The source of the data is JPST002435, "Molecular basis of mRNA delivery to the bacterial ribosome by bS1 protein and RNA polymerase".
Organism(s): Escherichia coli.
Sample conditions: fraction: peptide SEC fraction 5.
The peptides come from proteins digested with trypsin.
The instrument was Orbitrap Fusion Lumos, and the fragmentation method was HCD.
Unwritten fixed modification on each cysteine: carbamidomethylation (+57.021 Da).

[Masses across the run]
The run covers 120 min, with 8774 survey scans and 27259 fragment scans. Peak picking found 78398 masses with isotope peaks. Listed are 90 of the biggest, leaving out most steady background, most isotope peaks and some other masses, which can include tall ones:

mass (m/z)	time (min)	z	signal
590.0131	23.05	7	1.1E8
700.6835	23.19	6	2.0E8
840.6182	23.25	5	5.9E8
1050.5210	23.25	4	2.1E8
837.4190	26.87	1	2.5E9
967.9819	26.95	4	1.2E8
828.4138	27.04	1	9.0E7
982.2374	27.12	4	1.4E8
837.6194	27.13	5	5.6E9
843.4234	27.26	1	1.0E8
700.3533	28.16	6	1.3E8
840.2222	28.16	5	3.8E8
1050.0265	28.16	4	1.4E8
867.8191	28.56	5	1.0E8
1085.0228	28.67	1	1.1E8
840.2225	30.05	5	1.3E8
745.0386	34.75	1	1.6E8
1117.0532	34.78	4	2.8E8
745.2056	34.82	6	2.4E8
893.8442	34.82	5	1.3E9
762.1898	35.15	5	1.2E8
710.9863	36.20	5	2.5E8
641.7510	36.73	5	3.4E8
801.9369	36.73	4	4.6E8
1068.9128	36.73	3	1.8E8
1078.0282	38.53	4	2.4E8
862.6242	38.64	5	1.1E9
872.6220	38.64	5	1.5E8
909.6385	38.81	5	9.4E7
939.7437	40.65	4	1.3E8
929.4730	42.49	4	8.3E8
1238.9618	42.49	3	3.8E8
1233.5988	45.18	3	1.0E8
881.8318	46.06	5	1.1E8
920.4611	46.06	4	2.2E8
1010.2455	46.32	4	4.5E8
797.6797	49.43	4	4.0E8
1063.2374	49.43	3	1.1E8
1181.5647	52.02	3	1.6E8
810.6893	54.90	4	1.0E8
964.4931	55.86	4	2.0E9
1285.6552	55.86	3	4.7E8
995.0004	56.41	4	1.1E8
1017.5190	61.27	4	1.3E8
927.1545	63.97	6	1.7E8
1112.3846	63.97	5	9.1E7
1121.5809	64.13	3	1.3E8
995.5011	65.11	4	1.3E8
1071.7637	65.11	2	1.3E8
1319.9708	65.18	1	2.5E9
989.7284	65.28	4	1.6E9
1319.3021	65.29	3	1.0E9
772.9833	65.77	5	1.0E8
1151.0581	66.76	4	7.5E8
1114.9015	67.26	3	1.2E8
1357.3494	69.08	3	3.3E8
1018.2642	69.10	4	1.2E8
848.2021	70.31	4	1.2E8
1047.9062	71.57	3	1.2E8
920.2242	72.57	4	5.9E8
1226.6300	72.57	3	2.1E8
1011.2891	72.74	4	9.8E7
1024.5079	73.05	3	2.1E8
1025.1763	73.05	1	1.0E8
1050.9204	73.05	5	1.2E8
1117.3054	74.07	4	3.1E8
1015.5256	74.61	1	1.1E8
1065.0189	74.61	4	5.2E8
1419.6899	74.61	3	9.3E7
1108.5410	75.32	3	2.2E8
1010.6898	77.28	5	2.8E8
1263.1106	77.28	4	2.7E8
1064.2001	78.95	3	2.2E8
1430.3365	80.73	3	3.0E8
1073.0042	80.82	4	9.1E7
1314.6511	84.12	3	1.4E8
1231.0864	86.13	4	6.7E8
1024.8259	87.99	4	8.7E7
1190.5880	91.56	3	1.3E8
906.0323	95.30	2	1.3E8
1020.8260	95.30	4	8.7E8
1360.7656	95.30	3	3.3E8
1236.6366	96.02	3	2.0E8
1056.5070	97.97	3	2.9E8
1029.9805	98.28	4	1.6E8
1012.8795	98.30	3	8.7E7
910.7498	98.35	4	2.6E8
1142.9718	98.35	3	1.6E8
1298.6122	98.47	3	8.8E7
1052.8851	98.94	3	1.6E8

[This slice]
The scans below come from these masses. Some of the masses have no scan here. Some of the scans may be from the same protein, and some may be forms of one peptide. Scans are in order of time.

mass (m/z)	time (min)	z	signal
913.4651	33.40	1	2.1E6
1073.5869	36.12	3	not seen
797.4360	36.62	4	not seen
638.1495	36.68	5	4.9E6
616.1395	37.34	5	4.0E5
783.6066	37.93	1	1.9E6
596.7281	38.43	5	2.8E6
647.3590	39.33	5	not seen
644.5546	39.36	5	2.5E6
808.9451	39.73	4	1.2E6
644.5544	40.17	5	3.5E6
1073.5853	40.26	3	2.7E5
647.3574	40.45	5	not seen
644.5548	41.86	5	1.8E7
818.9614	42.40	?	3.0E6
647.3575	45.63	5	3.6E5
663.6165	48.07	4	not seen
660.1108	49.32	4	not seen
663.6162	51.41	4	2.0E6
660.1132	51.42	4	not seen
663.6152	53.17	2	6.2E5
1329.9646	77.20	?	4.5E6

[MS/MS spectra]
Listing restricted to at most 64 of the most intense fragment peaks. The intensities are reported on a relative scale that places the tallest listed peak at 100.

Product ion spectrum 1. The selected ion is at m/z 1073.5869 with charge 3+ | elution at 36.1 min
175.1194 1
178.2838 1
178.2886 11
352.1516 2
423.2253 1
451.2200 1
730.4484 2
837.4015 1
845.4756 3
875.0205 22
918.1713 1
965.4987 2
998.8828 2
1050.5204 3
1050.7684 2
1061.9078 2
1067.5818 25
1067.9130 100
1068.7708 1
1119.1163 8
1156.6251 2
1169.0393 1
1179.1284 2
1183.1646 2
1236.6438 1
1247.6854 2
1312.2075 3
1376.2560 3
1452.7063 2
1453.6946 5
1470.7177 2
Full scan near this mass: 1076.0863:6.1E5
Proposed peptide: QPE[Methyl]VKEEKPEFDPILLRPVDDLELTVR
Conf.: 40%
Peak assignments: prec-NH3+++ 1067.9130 | prec-H2O+++ 1067.5818 | y15++ 875.0205 | y19++ 1119.1163 | b12-NH3+ 1453.6946 | y23++ 1376.2560 | y22++ 1312.2075 | y7+ 845.4756 | b12+ 1470.7177 | y20++ 1183.1646 | y21++ 1247.6854 | b8-NH3+ 965.4987 | b3-NH3+ 352.1516 | b12-H2O+ 1452.7063 | y6+ 730.4484 | y10+ 1156.6251 | b20-NH3++ 1179.1284 | b21-NH3++ 1236.6438 | b7-NH3+ 837.4015 | y1+ 175.1194 | b4-NH3+ 451.2200

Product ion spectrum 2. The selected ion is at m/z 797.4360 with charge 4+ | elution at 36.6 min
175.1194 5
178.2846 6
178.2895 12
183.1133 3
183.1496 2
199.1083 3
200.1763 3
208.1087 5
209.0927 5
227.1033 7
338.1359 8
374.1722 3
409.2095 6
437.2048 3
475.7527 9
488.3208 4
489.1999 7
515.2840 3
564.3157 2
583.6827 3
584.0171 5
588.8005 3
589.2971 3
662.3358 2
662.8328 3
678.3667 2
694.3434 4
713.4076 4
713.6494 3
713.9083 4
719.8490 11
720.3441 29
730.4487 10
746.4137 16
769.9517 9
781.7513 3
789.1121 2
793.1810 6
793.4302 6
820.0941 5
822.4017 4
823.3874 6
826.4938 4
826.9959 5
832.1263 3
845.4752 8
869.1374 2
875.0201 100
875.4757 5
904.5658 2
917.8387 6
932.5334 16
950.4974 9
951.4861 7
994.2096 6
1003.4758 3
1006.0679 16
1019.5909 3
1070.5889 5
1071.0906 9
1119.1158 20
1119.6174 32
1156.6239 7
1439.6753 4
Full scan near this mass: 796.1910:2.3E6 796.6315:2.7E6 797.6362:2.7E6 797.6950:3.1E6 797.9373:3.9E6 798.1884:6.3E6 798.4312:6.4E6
Proposed peptide: QPEVKEE[Dehydrated]KPEFDPILLRPVDDLELTVR
Conf.: 65%
Runners-up: QPEVKE[Dehydrated]EKPEFDPILLRPVDDLELTVR, probability 10%
Too few site-determining ions to place the modification firmly.
Peak assignments (best match): y15++ 875.0201 | y19++ M+1 1119.6174 | y19++ 1119.1158 | y17++ 1006.0679 | y16++ 932.5334 | y19+++ 746.4137 | b12++ 719.8490 | y6+ 730.4487 | y13++ 769.9517 | b8+ 950.4974 | y18++ M+1 1071.0906 | b8++ 475.7527 | b3-NH3+ 338.1359 | y7+ 845.4752 | int PE 227.1033 | y10+ 1156.6239 | int PEFD 489.1999 | prec-NH3++++ 793.1810 | prec-NH3++++ M+1 793.4302 | y18++ 1070.5889 | y14++ M+1 826.9959 | y15+++ M+1 584.0171 | y1+ 175.1194 | b2-NH3+ 209.0927 | b2-H2O+ 208.1087 | b6-NH3+ 694.3434 | y14++ 826.4938 | y4+ 488.3208 | y12++ M+1 713.9083 | b7+ 822.4017 | y12++ 713.4076 | int PE-CO 199.1083 | b4-NH3+ 437.2048 | b10++ M+1 589.2971 | int PEF 374.1722 | y15+++ 583.6827 | b11++ M+1 662.8328 | b10++ 588.8005 | y20+++ 789.1121 | y22+++ 869.1374 | b11++ 662.3358 | b5-H2O+ 564.3157

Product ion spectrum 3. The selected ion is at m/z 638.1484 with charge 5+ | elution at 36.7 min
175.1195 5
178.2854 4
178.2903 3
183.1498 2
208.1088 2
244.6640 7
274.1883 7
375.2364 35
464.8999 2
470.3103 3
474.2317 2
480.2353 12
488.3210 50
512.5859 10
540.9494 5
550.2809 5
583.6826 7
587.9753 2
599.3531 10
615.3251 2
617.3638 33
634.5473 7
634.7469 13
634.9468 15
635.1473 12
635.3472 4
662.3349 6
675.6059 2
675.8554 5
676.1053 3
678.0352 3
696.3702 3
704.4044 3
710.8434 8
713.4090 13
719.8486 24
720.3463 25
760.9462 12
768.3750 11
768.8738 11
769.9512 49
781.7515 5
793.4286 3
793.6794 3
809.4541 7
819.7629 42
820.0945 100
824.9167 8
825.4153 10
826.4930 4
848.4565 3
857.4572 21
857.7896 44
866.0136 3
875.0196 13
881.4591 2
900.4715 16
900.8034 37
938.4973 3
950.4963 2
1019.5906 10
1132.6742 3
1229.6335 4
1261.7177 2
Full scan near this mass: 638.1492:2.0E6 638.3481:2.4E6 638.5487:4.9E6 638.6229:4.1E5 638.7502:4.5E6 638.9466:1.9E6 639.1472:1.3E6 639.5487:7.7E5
Proposed peptide: QPE[Dehydrated]VKEEKPEFDPILLRPVDDLELTVR
Conf.: 10%
Runners-up: QPEVKE[Dehydrated]EKPEFDPILLRPVDDLELTVR, probability 10%; QPEVKEE[Dehydrated]KPEFDPILLRPVDDLELTVR, probability 10%; QPEVKEEKPE[Dehydrated]FDPILLRPVDDLELTVR, probability 5%
Too few site-determining ions to place the modification firmly.
Peak assignments (best match): b21+++ M+1 820.0945 | y4+ 488.3210 | y13++ 769.9512 | b22+++ M+1 857.7896 | b21+++ 819.7629 | b23+++ M+1 900.8034 | y3+ 375.2364 | y5+ 617.3638 | b12++ M+1 720.3463 | b12++ 719.8486 | b22+++ 857.4572 | b23+++ 900.4715 | prec-NH3^5 M+1 634.9468 | y12++ 713.4090 | y15++ 875.0196 | prec-NH3^5 634.7469 | y13-H2O++ 760.9462 | prec-NH3^5 M+2 635.1473 | b12+++ 480.2353 | b13++ M+1 768.8738 | b13++ 768.3750 | y5-H2O+ 599.3531 | b13+++ 512.5859 | b14++ M+1 825.4153 | b14++ 824.9167 | b12-H2O++ 710.8434 | y2+ 274.1883 | prec-H2O^5 634.5473 | y15+++ 583.6826 | y4++ 244.6640 | b11++ 662.3349 | y1+ 175.1195 | b14+++ 550.2809 | prec-NH3^5 M+3 635.3472 | y14++ 826.4930 | y12-H2O++ 704.4044 | y4-H2O+ 470.3103 | y15-H2O++ 866.0136 | b15+++ 587.9753 | b8+ 950.4963 | b2-H2O+ 208.1088 | b15++ 881.4591

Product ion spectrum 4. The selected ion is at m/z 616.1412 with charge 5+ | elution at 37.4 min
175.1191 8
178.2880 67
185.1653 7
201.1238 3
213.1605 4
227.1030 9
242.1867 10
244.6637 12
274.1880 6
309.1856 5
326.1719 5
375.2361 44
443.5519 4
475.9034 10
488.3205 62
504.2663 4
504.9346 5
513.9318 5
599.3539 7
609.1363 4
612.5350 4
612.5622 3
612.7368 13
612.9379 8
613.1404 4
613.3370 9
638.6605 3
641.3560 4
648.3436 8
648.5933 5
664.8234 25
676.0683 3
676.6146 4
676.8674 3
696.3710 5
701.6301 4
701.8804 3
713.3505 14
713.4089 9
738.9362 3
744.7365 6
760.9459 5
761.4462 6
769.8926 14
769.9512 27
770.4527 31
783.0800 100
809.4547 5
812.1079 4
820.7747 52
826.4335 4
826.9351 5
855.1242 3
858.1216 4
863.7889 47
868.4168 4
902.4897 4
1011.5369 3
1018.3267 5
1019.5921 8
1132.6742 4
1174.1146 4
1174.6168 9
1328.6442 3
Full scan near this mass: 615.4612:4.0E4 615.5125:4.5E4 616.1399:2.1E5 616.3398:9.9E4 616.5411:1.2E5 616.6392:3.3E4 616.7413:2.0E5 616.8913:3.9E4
Proposed peptide: PEVKEEKPEFDPILLRPVDDLELTVR
Conf.: 99%
Peak assignments: b20+++ 783.0800 | y4+ 488.3205 | b21+++ 820.7747 | b22+++ 863.7889 | y3+ 375.2361 | y13++ M+1 770.4527 | y13++ 769.9512 | b11++ 664.8234 | b12++ 713.3505 | b13++ 769.8926 | prec-NH3^5 612.7368 | y4++ 244.6637 | b12+++ 475.9034 | b2+ 227.1030 | y12++ 713.4089 | b20++ M+1 1174.6168 | prec-NH3^5 M+3 613.3370 | prec-NH3^5 M+1 612.9379 | y1+ 175.1191 | y5-H2O+ 599.3539 | y2+ 274.1880 | b19+++ 744.7365 | y13-H2O++ M+1 761.4462 | y13-H2O++ 760.9459 | b14++ M+1 826.9351 | b3+ 326.1719 | y5++ 309.1856 | prec-NH3^5 M+2 613.1404 | prec-H2O^5 612.5350 | b20++ 1174.1146 | b11+++ 443.5519 | b14++ 826.4335 | b11+ 1328.6442 | int TV 201.1238

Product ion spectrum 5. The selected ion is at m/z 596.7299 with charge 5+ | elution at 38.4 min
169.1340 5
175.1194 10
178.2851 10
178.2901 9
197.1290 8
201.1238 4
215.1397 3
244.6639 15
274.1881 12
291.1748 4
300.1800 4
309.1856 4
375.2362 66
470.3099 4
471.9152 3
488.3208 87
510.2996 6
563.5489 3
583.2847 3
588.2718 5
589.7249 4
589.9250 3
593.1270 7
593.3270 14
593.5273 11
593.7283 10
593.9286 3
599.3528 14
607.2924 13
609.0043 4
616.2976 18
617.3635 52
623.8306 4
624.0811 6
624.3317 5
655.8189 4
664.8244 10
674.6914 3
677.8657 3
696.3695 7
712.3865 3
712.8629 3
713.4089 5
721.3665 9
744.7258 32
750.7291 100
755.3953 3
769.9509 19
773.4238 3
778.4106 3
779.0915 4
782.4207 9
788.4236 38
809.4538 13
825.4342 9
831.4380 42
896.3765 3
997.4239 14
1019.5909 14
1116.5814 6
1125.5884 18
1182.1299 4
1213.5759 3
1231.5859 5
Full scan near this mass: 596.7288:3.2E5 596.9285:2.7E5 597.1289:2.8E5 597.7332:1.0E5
Against scan 4, the neutral mass is about 97.06 Da lighter. Recurring here: that scan's y1+, y2+, y3+, y4+, y4++, y5++, y12++ and y13++. Moved by the same mass, divided by the ion's charge: that scan's b11+ to 1231.5859 (b10+ here), b11++ to 616.2976 (b10++ here), b12++ to 664.8244 (b11++ here), b13++ to 721.3665 (b12++ here), b19+++ to 712.3865 (b18+++ here).
Proposed peptide: EVKEEKPEFDPILLRPVDDLELTVR
Conf.: 90%
Peak assignments: b19+++ 750.7291 | y4+ 488.3208 | y3+ 375.2362 | y5+ 617.3635 | b21+++ 831.4380 | b20+++ 788.4236 | y13++ 769.9509 | b19++ 1125.5884 | b10++ 616.2976 | y4++ 244.6639 | prec-NH3^5 593.3270 | y5-H2O+ 599.3528 | b10-H2O++ 607.2924 | y2+ 274.1881 | prec-NH3^5 M+1 593.5273 | b11++ 664.8244 | prec-NH3^5 M+2 593.7283 | y1+ 175.1194 | b12++ 721.3665 | int PV 197.1290 | prec-H2O^5 593.1270 | b19-H2O++ 1116.5814 | y12++ 713.4089 | b10+ 1231.5859 | int PV-CO 169.1340 | a2+ 201.1238 | y4-H2O+ 470.3099 | y5++ 309.1856 | b20++ 1182.1299 | y5-H2O++ 300.1800 | b11-H2O++ 655.8189 | b18+++ 712.3865 | prec-NH3^5 M+3 593.9286 | b10-H2O+ 1213.5759 | int LT 215.1397

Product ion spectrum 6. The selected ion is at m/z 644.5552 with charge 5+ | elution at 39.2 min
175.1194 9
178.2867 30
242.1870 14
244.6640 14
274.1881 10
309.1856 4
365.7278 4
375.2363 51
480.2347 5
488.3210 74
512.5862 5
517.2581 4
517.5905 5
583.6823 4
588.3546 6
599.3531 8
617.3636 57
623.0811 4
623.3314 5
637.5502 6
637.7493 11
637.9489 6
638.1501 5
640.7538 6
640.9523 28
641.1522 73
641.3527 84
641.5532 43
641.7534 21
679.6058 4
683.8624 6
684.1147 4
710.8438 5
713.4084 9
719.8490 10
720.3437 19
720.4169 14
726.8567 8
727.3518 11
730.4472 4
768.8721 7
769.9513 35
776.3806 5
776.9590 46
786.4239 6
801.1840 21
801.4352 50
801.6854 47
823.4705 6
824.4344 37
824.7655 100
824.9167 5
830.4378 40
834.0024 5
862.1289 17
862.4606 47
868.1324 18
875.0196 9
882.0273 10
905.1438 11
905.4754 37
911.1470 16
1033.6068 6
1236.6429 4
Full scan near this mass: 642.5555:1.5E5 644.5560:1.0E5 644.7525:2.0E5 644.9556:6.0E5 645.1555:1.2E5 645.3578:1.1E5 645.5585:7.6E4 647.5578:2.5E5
Proposed peptide: none found

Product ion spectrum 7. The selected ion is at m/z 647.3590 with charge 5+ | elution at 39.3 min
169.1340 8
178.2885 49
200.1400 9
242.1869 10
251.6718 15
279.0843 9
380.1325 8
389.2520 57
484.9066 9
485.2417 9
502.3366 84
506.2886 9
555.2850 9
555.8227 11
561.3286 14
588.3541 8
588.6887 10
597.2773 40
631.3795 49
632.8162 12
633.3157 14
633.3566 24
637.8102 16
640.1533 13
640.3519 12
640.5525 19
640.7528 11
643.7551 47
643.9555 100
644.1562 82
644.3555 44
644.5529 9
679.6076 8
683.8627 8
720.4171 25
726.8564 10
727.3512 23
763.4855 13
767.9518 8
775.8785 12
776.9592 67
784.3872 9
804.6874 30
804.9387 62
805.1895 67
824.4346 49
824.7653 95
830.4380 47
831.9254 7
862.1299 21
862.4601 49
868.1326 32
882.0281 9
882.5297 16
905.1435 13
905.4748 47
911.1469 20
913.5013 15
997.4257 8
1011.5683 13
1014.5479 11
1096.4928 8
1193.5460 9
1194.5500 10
Proposed peptide: QPE[Methyl]VKEEKPEFDPILLRPVDDLELTVR[Methyl]
Conf.: 5%
Runners-up: QPEVKE[Methyl]EKPEFDPILLRPVDDLELTVR[Methyl], probability 5%; QPEVKEE[Methyl]KPEFDPILLRPVDDLELTVR[Methyl], probability 5%; QPEVKEEKPE[Methyl]FDPILLRPVDDLELTVR[Methyl], probability 5%
Too few site-determining ions to place the modification firmly.
Peak assignments (best match): prec-NH3^5 643.9555 | y4+ 502.3366 | prec-NH3^5 M+1 644.1562 | y13++ 776.9592 | y3+ 389.2520 | y5+ 631.3795 | prec-H2O^5 643.7551 | b21+++ 830.4380 | prec-NH3^5 M+2 644.3555 | b22+++ 868.1326 | y12++ 720.4171 | b12-NH3++ 727.3512 | b23+++ 911.1469 | y15++ M+1 882.5297 | y4++ 251.6718 | b13-NH3++ 775.8785 | b12-H2O++ 726.8564 | y15+++ M+1 588.6887 | prec-NH3^5 M+3 644.5529 | y15++ 882.0281 | b13++ 784.3872 | y15+++ 588.3541 | y13-H2O++ 767.9518 | b14-H2O++ 831.9254

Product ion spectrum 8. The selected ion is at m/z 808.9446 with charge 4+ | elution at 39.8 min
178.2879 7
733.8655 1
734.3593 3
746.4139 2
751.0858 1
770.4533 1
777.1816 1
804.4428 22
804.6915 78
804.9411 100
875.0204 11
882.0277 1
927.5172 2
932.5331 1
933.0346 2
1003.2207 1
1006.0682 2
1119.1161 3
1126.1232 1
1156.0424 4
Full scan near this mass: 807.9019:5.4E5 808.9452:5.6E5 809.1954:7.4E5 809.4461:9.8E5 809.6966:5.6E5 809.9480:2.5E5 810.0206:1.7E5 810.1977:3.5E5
Proposed peptide: unassigned

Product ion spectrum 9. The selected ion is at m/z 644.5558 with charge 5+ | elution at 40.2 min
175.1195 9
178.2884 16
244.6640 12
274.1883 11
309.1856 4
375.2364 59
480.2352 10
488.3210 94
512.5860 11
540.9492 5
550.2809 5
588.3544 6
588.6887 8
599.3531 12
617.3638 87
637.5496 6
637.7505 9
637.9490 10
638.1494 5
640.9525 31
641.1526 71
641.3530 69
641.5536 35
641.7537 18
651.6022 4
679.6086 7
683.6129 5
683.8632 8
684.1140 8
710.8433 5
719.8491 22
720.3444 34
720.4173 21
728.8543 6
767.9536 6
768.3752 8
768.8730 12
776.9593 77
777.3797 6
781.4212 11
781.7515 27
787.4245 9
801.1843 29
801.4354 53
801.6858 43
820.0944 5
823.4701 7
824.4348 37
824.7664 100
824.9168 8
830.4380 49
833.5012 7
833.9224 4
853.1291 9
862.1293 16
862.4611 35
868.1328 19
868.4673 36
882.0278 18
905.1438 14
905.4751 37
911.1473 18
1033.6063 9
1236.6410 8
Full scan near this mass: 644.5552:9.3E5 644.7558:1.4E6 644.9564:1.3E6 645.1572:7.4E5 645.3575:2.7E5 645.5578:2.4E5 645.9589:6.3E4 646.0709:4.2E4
Proposed peptide: none found

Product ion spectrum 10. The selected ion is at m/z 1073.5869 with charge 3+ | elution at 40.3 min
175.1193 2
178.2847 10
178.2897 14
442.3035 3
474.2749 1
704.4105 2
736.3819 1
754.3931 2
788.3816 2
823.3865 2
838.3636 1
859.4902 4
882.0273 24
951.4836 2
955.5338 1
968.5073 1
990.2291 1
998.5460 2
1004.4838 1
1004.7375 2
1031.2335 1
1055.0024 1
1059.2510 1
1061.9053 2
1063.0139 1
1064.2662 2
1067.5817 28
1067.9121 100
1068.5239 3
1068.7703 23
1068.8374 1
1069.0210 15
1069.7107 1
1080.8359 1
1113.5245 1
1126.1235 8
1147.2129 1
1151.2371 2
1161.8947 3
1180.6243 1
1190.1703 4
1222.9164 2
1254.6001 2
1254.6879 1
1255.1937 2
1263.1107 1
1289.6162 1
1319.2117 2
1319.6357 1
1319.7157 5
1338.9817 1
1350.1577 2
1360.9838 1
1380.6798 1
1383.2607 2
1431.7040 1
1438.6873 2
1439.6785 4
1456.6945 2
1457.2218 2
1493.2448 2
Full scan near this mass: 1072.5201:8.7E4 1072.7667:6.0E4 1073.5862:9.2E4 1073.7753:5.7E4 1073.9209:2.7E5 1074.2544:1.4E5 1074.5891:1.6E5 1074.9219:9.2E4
Proposed peptide: none found

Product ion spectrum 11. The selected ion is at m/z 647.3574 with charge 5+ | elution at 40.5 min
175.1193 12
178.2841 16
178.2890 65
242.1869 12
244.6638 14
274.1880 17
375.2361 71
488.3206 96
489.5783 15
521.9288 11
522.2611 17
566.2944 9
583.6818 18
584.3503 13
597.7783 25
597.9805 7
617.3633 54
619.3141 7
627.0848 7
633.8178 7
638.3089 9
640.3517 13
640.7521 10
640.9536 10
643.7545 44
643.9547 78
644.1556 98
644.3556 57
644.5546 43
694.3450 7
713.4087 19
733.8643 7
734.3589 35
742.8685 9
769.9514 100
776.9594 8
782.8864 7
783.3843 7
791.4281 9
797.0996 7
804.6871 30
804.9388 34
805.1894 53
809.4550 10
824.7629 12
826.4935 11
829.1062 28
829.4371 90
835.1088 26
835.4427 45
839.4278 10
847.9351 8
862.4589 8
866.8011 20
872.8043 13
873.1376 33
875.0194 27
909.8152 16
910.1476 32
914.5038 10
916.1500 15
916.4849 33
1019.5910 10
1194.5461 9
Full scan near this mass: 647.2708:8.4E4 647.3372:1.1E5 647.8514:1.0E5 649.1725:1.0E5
Proposed peptide: none found

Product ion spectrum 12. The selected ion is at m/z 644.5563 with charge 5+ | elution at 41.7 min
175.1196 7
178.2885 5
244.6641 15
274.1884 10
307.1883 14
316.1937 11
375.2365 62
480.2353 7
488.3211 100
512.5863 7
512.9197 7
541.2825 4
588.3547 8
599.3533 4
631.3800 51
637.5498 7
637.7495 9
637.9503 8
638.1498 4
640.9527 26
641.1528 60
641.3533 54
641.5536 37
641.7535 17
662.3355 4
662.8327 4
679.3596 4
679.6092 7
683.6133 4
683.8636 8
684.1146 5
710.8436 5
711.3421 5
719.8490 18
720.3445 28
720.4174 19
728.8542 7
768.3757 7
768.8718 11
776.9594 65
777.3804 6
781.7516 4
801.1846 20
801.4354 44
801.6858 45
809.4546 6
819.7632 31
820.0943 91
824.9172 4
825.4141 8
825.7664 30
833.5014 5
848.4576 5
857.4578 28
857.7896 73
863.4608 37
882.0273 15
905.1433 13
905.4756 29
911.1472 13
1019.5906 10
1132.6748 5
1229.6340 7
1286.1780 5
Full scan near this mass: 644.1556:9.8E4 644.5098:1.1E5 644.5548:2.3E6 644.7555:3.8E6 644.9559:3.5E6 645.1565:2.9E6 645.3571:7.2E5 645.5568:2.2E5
Proposed peptide: QPEVKEEKPEFDPILLRPVDDLE[Methyl]LTVR
Conf.: 40%
Peak assignments: y4+ 488.3211 | y13++ 776.9594 | y3+ 375.2365 | prec-NH3^5 641.1528 | prec-NH3^5 M+1 641.3533 | y5+ 631.3800 | b22+++ 863.4608 | prec-NH3^5 M+2 641.5536 | b21+++ 825.7664 | b12-NH3++ 720.3445 | prec-H2O^5 640.9527 | y12++ 720.4174 | b12-H2O++ 719.8490 | prec-NH3^5 M+3 641.7535 | y15++ 882.0273 | y4++ 244.6641 | y5-H2O++ 307.1883 | b23+++ 911.1472 | y5++ 316.1937 | b13-NH3++ 768.8718 | y2+ 274.1884 | b14-NH3++ 825.4141 | y15+++ 588.3547 | b13-H2O++ 768.3757 | y1+ 175.1196 | b21-NH3++ 1229.6340 | b12++ 728.8542 | b13++ 777.3804 | y14++ 833.5014 | b22-NH3++ 1286.1780 | b14-H2O++ 824.9172 | b11-NH3++ 662.8327 | b11-H2O++ 662.3355

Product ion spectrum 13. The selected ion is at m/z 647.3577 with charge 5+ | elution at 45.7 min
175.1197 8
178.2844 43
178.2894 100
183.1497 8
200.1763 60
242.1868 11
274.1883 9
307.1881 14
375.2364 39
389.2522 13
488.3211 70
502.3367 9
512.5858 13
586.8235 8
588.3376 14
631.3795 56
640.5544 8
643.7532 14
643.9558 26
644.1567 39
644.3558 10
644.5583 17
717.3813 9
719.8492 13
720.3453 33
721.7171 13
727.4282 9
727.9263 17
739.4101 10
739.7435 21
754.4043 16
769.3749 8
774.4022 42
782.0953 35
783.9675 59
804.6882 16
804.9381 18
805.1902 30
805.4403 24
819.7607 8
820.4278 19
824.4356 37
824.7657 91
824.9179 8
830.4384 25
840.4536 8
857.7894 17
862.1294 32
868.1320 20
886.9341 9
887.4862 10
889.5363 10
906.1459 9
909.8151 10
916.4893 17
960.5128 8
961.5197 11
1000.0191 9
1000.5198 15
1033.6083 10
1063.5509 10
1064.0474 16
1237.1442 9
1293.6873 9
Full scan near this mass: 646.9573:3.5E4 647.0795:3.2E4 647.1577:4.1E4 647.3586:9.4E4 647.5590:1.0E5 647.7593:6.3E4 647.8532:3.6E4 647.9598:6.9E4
Proposed peptide: QPEVKEEKPEFDPILLR[Methyl]PVDDLE[Methyl]LTVR
Conf.: 15%
Runners-up: QPEVKEEKPEFDPILLRPVD[Methyl]DLE[Methyl]LTVR, probability 10%; QPEVKEEKPEFDPILLRPVDD[Methyl]LE[Methyl]LTVR, probability 10%
Too few site-determining ions to place the modification firmly.
Peak assignments (best match): y4+ 488.3211 | y13++ 783.9675 | y5+ 631.3795 | prec-NH3^5 M+1 644.1567 | y3+ 375.2364 | b12-NH3++ 720.3453 | prec-NH3^5 643.9558 | b21+++ 830.4384 | b22+++ 868.1320 | prec-NH3^5 M+3 644.5583 | y5-H2O++ 307.1881 | prec-H2O^5 643.7532 | b12-H2O++ 719.8492 | prec-NH3^5 M+2 644.3558 | y2+ 274.1883 | y12++ 727.4282 | b14-H2O++ 824.9179 | y1+ 175.1197

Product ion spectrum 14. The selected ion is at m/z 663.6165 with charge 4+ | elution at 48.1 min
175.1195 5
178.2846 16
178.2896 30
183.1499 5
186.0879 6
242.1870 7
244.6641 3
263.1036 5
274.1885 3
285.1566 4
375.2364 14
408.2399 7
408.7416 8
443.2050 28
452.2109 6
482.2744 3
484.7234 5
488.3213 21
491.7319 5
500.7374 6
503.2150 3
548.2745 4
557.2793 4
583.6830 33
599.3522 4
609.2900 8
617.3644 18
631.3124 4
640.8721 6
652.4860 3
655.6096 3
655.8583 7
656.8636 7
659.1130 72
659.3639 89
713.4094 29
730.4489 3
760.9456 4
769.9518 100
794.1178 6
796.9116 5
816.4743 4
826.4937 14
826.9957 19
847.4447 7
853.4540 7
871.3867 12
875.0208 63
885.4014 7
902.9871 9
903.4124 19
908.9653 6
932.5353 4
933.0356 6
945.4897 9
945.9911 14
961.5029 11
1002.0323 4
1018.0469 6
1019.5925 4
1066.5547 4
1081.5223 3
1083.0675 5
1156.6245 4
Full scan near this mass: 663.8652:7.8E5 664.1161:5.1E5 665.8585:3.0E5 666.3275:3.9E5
Proposed peptide: E[Methyl]EKPE[Methyl]FDPILLRPVDDLELTVR
Conf.: 15%
Runners-up: EE[Methyl]KPE[Methyl]FDPILLRPVDDLELTVR, probability 15%; E[Methyl]E[Methyl]KPEFDPILLRPVDDLELTVR, probability 15%; E[Methyl]EKPEFD[Methyl]PILLRPVDDLELTVR, probability 10%
Too few site-determining ions to place the modification firmly.
Peak assignments (best match): y13++ 769.9518 | prec-NH3++++ 659.3639 | prec-H2O++++ 659.1130 | y15++ 875.0208 | y15+++ 583.6830 | y12++ 713.4094 | b7-H2O++ 443.2050 | y4+ 488.3213 | b7+ 903.4124 | y14++ M+1 826.9957 | y5+ 617.3644 | y3+ 375.2364 | y14++ 826.4937 | b16++ 961.5029 | y11++ 656.8636 | b7-H2O+ 885.4014 | y16++ M+1 933.0356 | b7++ 452.2109 | b17++ 1018.0469 | b8++ 500.7374 | b8-H2O++ 491.7319 | y1+ 175.1195 | int FD 263.1036 | y16++ 932.5353 | b9++ 557.2793 | y5-H2O+ 599.3522 | b9-H2O++ 548.2745 | y10+ 1156.6245 | y13-H2O++ 760.9456 | int PE[Methyl]FD 503.2150 | y6+ 730.4489 | y4++ 244.6641 | y2+ 274.1885

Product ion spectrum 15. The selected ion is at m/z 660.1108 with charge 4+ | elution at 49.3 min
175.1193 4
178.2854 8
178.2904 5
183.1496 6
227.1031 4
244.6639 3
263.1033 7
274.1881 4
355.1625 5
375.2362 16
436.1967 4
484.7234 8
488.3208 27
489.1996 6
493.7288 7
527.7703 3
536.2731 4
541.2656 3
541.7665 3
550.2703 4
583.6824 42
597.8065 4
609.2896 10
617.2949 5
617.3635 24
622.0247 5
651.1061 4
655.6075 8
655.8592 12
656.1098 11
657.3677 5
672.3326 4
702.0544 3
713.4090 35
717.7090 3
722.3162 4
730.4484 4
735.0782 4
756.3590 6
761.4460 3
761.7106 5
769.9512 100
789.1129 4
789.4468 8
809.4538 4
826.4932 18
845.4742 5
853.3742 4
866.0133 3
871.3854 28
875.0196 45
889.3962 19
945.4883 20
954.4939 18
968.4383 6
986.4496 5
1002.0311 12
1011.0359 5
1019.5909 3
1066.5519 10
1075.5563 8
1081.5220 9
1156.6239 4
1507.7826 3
Proposed peptide: E[Methyl]EKPEFDPILLRPVDDLELTVR
Conf.: 25%
Runners-up: EE[Methyl]KPEFDPILLRPVDDLELTVR, probability 25%; EEKPE[Methyl]FDPILLRPVDDLELTVR, probability 25%; EEK[Methyl]PEFDPILLRPVDDLELTVR, probability 5%
Too few site-determining ions to place the modification firmly.
Peak assignments (best match): y13++ 769.9512 | y15++ 875.0196 | y15+++ 583.6824 | y12++ 713.4090 | b7-H2O+ 871.3854 | y4+ 488.3208 | y5+ 617.3635 | b16-H2O++ 945.4883 | b7+ 889.3962 | b16++ 954.4939 | y14++ 826.4932 | y3+ 375.2362 | prec-NH3++++ 655.8592 | b17-H2O++ 1002.0311 | prec-NH3++++ M+1 656.1098 | b5-H2O+ 609.2896 | b18-H2O++ 1066.5519 | b9-H2O+ 1081.5220 | y20+++ M+1 789.4468 | b18++ 1075.5563 | b8-H2O++ 484.7234 | prec-H2O++++ 655.6075 | b8++ 493.7288 | int FD 263.1033 | b6-H2O+ 756.3590 | int PEFD 489.1996 | b8-H2O+ 968.4383 | b8+ 986.4496 | b17++ 1011.0359 | y16+++ 622.0247 | y7+ 845.4742 | b7-H2O++ 436.1967 | y2+ 274.1881 | int PE 227.1031 | y20+++ 789.1129 | b9++ 550.2703 | y10+ 1156.6239 | y1+ 175.1193 | y6+ 730.4484 | b10-H2O++ 597.8065 | b9-H2O++ M+1 541.7665 | y4++ 244.6639 | b9-H2O++ 541.2656 | y15-H2O++ 866.0133

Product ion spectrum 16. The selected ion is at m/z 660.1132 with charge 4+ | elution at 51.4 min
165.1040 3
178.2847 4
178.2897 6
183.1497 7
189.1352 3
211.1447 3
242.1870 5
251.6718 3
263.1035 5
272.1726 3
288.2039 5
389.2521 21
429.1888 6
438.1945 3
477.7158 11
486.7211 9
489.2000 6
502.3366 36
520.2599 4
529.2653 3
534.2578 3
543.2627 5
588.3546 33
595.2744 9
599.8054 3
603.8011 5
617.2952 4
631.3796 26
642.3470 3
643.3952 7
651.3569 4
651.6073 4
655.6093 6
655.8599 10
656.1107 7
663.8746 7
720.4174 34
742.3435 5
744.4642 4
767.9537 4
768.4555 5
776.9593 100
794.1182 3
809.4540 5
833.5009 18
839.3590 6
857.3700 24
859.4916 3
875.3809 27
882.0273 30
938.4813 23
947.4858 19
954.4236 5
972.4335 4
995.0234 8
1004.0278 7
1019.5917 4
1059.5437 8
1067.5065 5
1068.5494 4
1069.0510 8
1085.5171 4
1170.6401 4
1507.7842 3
Proposed peptide: EEKPEFDPILLRPVDDLELTVR[Methyl]
Conf.: 90%
Peak assignments: y13++ 776.9593 | y4+ 502.3366 | y12++ 720.4174 | y15+++ 588.3546 | y15++ 882.0273 | b7+ 875.3809 | y5+ 631.3796 | b7-H2O+ 857.3700 | b16-H2O++ 938.4813 | y3+ 389.2521 | b16++ 947.4858 | y14++ 833.5009 | b8-H2O++ 477.7158 | prec-NH3++++ 655.8599 | b5-H2O+ 595.2744 | b8++ 486.7211 | b18++ M+1 1069.0510 | b17-H2O++ 995.0234 | b18-H2O++ 1059.5437 | b17++ 1004.0278 | prec-NH3++++ M+1 656.1107 | int PI-CO 183.1497 | y11++ 663.8746 | int PEFD 489.2000 | b7-H2O++ 429.1888 | prec-H2O++++ 655.6093 | b6-H2O+ 742.3435 | b9++ 543.2627 | int FD 263.1035 | y13-H2O++ M+1 768.4555 | b9-H2O+ 1067.5065 | b8-H2O+ 954.4236 | y2+ 288.2039 | y13-H2O++ 767.9537 | y10+ 1170.6401 | b8+ 972.4335 | b9+ 1085.5171 | y6+ 744.4642 | b18++ 1068.5494 | b9-H2O++ 534.2578 | int PI 211.1447 | y7+ 859.4916 | y4++ 251.6718 | b7++ 438.1945 | b10++ 599.8054 | y1+ 189.1352

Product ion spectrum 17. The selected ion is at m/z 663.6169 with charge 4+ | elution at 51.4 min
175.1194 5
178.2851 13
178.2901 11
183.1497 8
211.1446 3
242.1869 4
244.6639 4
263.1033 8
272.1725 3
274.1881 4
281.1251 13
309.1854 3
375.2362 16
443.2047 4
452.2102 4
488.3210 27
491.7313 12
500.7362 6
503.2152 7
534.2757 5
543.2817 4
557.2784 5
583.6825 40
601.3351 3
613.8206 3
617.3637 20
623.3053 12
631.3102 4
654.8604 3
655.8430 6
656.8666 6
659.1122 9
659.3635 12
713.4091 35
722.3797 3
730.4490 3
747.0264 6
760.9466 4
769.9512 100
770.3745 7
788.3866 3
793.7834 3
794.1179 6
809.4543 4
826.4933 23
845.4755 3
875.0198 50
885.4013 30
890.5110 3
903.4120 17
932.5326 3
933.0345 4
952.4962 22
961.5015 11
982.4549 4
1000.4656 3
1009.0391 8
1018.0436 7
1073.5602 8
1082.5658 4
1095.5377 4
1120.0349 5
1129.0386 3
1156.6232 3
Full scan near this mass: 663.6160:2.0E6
Proposed peptide: E[Methyl]E[Methyl]KPEFDPILLRPVDDLELTVR
Conf.: 25%
Runners-up: E[Methyl]EKPE[Methyl]FDPILLRPVDDLELTVR, probability 25%; EE[Methyl]KPE[Methyl]FDPILLRPVDDLELTVR, probability 25%; EE[Methyl]K[Methyl]PEFDPILLRPVDDLELTVR, probability 5%
Too few site-determining ions to place the modification firmly.
Peak assignments (best match): y13++ 769.9512 | y15++ 875.0198 | y15+++ 583.6825 | y12++ 713.4091 | b7-H2O+ 885.4013 | y4+ 488.3210 | y14++ 826.4933 | b16-H2O++ 952.4962 | y5+ 617.3637 | b7+ 903.4120 | y3+ 375.2362 | prec-NH3++++ 659.3635 | b5-H2O+ 623.3053 | b8-H2O++ 491.7313 | b16++ 961.5015 | prec-H2O++++ 659.1122 | int PI-CO 183.1497 | b18-H2O++ 1073.5602 | int FD 263.1033 | b17-H2O++ 1009.0391 | b6-H2O+ 770.3745 | b17++ 1018.0436 | y11++ 656.8666 | b8++ 500.7362 | b9++ 557.2784 | y1+ 175.1194 | b9-H2O+ 1095.5377 | y16++ M+1 933.0345 | b8-H2O+ 982.4549 | b7-H2O++ 443.2047 | b7++ 452.2102 | y2+ 274.1881 | y13-H2O++ 760.9466 | b18++ 1082.5658 | y4++ 244.6639 | y7+ 845.4755 | y10+ 1156.6232 | y16++ 932.5326 | int PI 211.1446 | y6+ 730.4490 | b8+ 1000.4656 | b10++ 613.8206 | y5++ 309.1854 | b6+ 788.3866

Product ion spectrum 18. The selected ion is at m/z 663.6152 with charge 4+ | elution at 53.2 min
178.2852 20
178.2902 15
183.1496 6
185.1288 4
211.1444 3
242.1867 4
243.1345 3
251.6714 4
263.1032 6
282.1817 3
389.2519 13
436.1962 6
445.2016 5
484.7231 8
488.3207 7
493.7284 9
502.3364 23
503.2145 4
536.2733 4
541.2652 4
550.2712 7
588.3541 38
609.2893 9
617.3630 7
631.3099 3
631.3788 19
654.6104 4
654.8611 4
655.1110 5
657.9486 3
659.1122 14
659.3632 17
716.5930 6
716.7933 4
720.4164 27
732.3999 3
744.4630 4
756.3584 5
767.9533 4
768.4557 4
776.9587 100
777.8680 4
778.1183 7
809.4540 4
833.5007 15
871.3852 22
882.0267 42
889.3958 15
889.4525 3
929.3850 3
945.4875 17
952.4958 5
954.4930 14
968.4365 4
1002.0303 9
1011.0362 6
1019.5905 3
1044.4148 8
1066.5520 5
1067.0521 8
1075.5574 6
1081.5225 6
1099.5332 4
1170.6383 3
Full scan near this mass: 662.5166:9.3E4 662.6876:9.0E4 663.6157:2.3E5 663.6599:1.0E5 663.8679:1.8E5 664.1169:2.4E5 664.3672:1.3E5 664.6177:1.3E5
Proposed peptide: E[Methyl]EKPEFDPILLRPVDDLELTVR[Methyl]
Conf.: 10%
Runners-up: EE[Methyl]KPEFDPILLRPVDDLELTVR[Methyl], probability 10%; EEKPE[Methyl]FDPILLRPVDDLELTVR[Methyl], probability 10%
Too few site-determining ions to place the modification firmly.
Peak assignments (best match): y13++ 776.9587 | y15++ 882.0267 | y15+++ 588.3541 | y12++ 720.4164 | y4+ 502.3364 | b7-H2O+ 871.3852 | y5+ 631.3788 | b16-H2O++ 945.4875 | prec-NH3++++ 659.3632 | y14++ 833.5007 | b7+ 889.3958 | prec-H2O++++ 659.1122 | b16++ 954.4930 | y3+ 389.2519 | b5-H2O+ 609.2893 | b17-H2O++ 1002.0303 | b8++ 493.7284 | b18-NH3++ 1067.0521 | b8-H2O++ 484.7231 | b9++ 550.2712 | int PI-CO 183.1496 | b18++ 1075.5574 | int FD 263.1032 | b7-H2O++ 436.1962 | b17++ 1011.0362 | b9-H2O+ 1081.5225 | b18-H2O++ 1066.5520 | b6-H2O+ 756.3584 | b7++ 445.2016 | b9+ 1099.5332 | b9-H2O++ 541.2652 | y4++ 251.6714 | y6+ 744.4630 | y13-H2O++ M+1 768.4557 | b8-H2O+ 968.4365 | y13-H2O++ 767.9533 | b12-H2O++ 732.3999 | int LE 243.1345 | y10+ 1170.6383 | int PI 211.1444

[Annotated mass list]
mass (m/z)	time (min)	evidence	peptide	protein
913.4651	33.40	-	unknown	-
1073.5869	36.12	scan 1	QPE[Methyl]VKEEKPEFDPILLRPVDDLELTVR (only a guess)	rpoA, if the peptide is right
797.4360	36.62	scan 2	QPEVKEE[Dehydrated]KPEFDPILLRPVDDLELTVR (uncertain)	rpoA, if the peptide is right
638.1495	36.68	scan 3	QPE[Dehydrated]VKEEKPEFDPILLRPVDDLELTVR (only a guess)	rpoA, if the peptide is right
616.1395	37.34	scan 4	PEVKEEKPEFDPILLRPVDDLELTVR	rpoA
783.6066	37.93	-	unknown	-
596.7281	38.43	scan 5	EVKEEKPEFDPILLRPVDDLELTVR	rpoA
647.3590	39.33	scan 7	QPE[Methyl]VKEEKPEFDPILLRPVDDLELTVR[Methyl] (only a guess)	rpoA, if the peptide is right
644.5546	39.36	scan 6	unknown	-
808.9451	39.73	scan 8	unknown	-
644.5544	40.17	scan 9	unknown	-
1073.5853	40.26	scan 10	unknown	-
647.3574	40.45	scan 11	unknown	-
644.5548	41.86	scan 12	QPEVKEEKPEFDPILLRPVDDLE[Methyl]LTVR (only a guess)	rpoA, if the peptide is right
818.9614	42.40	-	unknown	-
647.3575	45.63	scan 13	QPEVKEEKPEFDPILLR[Methyl]PVDDLE[Methyl]LTVR (only a guess)	rpoA, if the peptide is right
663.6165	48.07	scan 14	E[Methyl]EKPE[Methyl]FDPILLRPVDDLELTVR (only a guess)	rpoA, if the peptide is right
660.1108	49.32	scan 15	E[Methyl]EKPEFDPILLRPVDDLELTVR (site uncertain)	rpoA
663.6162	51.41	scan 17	E[Methyl]E[Methyl]KPEFDPILLRPVDDLELTVR (only a guess)	rpoA, if the peptide is right
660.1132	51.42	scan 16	EEKPEFDPILLRPVDDLELTVR[Methyl]	rpoA
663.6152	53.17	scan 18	E[Methyl]EKPEFDPILLRPVDDLELTVR[Methyl] (only a guess)	rpoA, if the peptide is right
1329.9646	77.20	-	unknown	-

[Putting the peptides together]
- Scans 4, 5, 15 and 16: 3 peptides of DNA-directed RNA polymerase subunit alpha (rpoA, P0A7Z6). These scans cover residues 240-265 of its 329 residues. Scans 1, 2, 3, 7, 12, 13, 14, 17 and 18 may belong here too.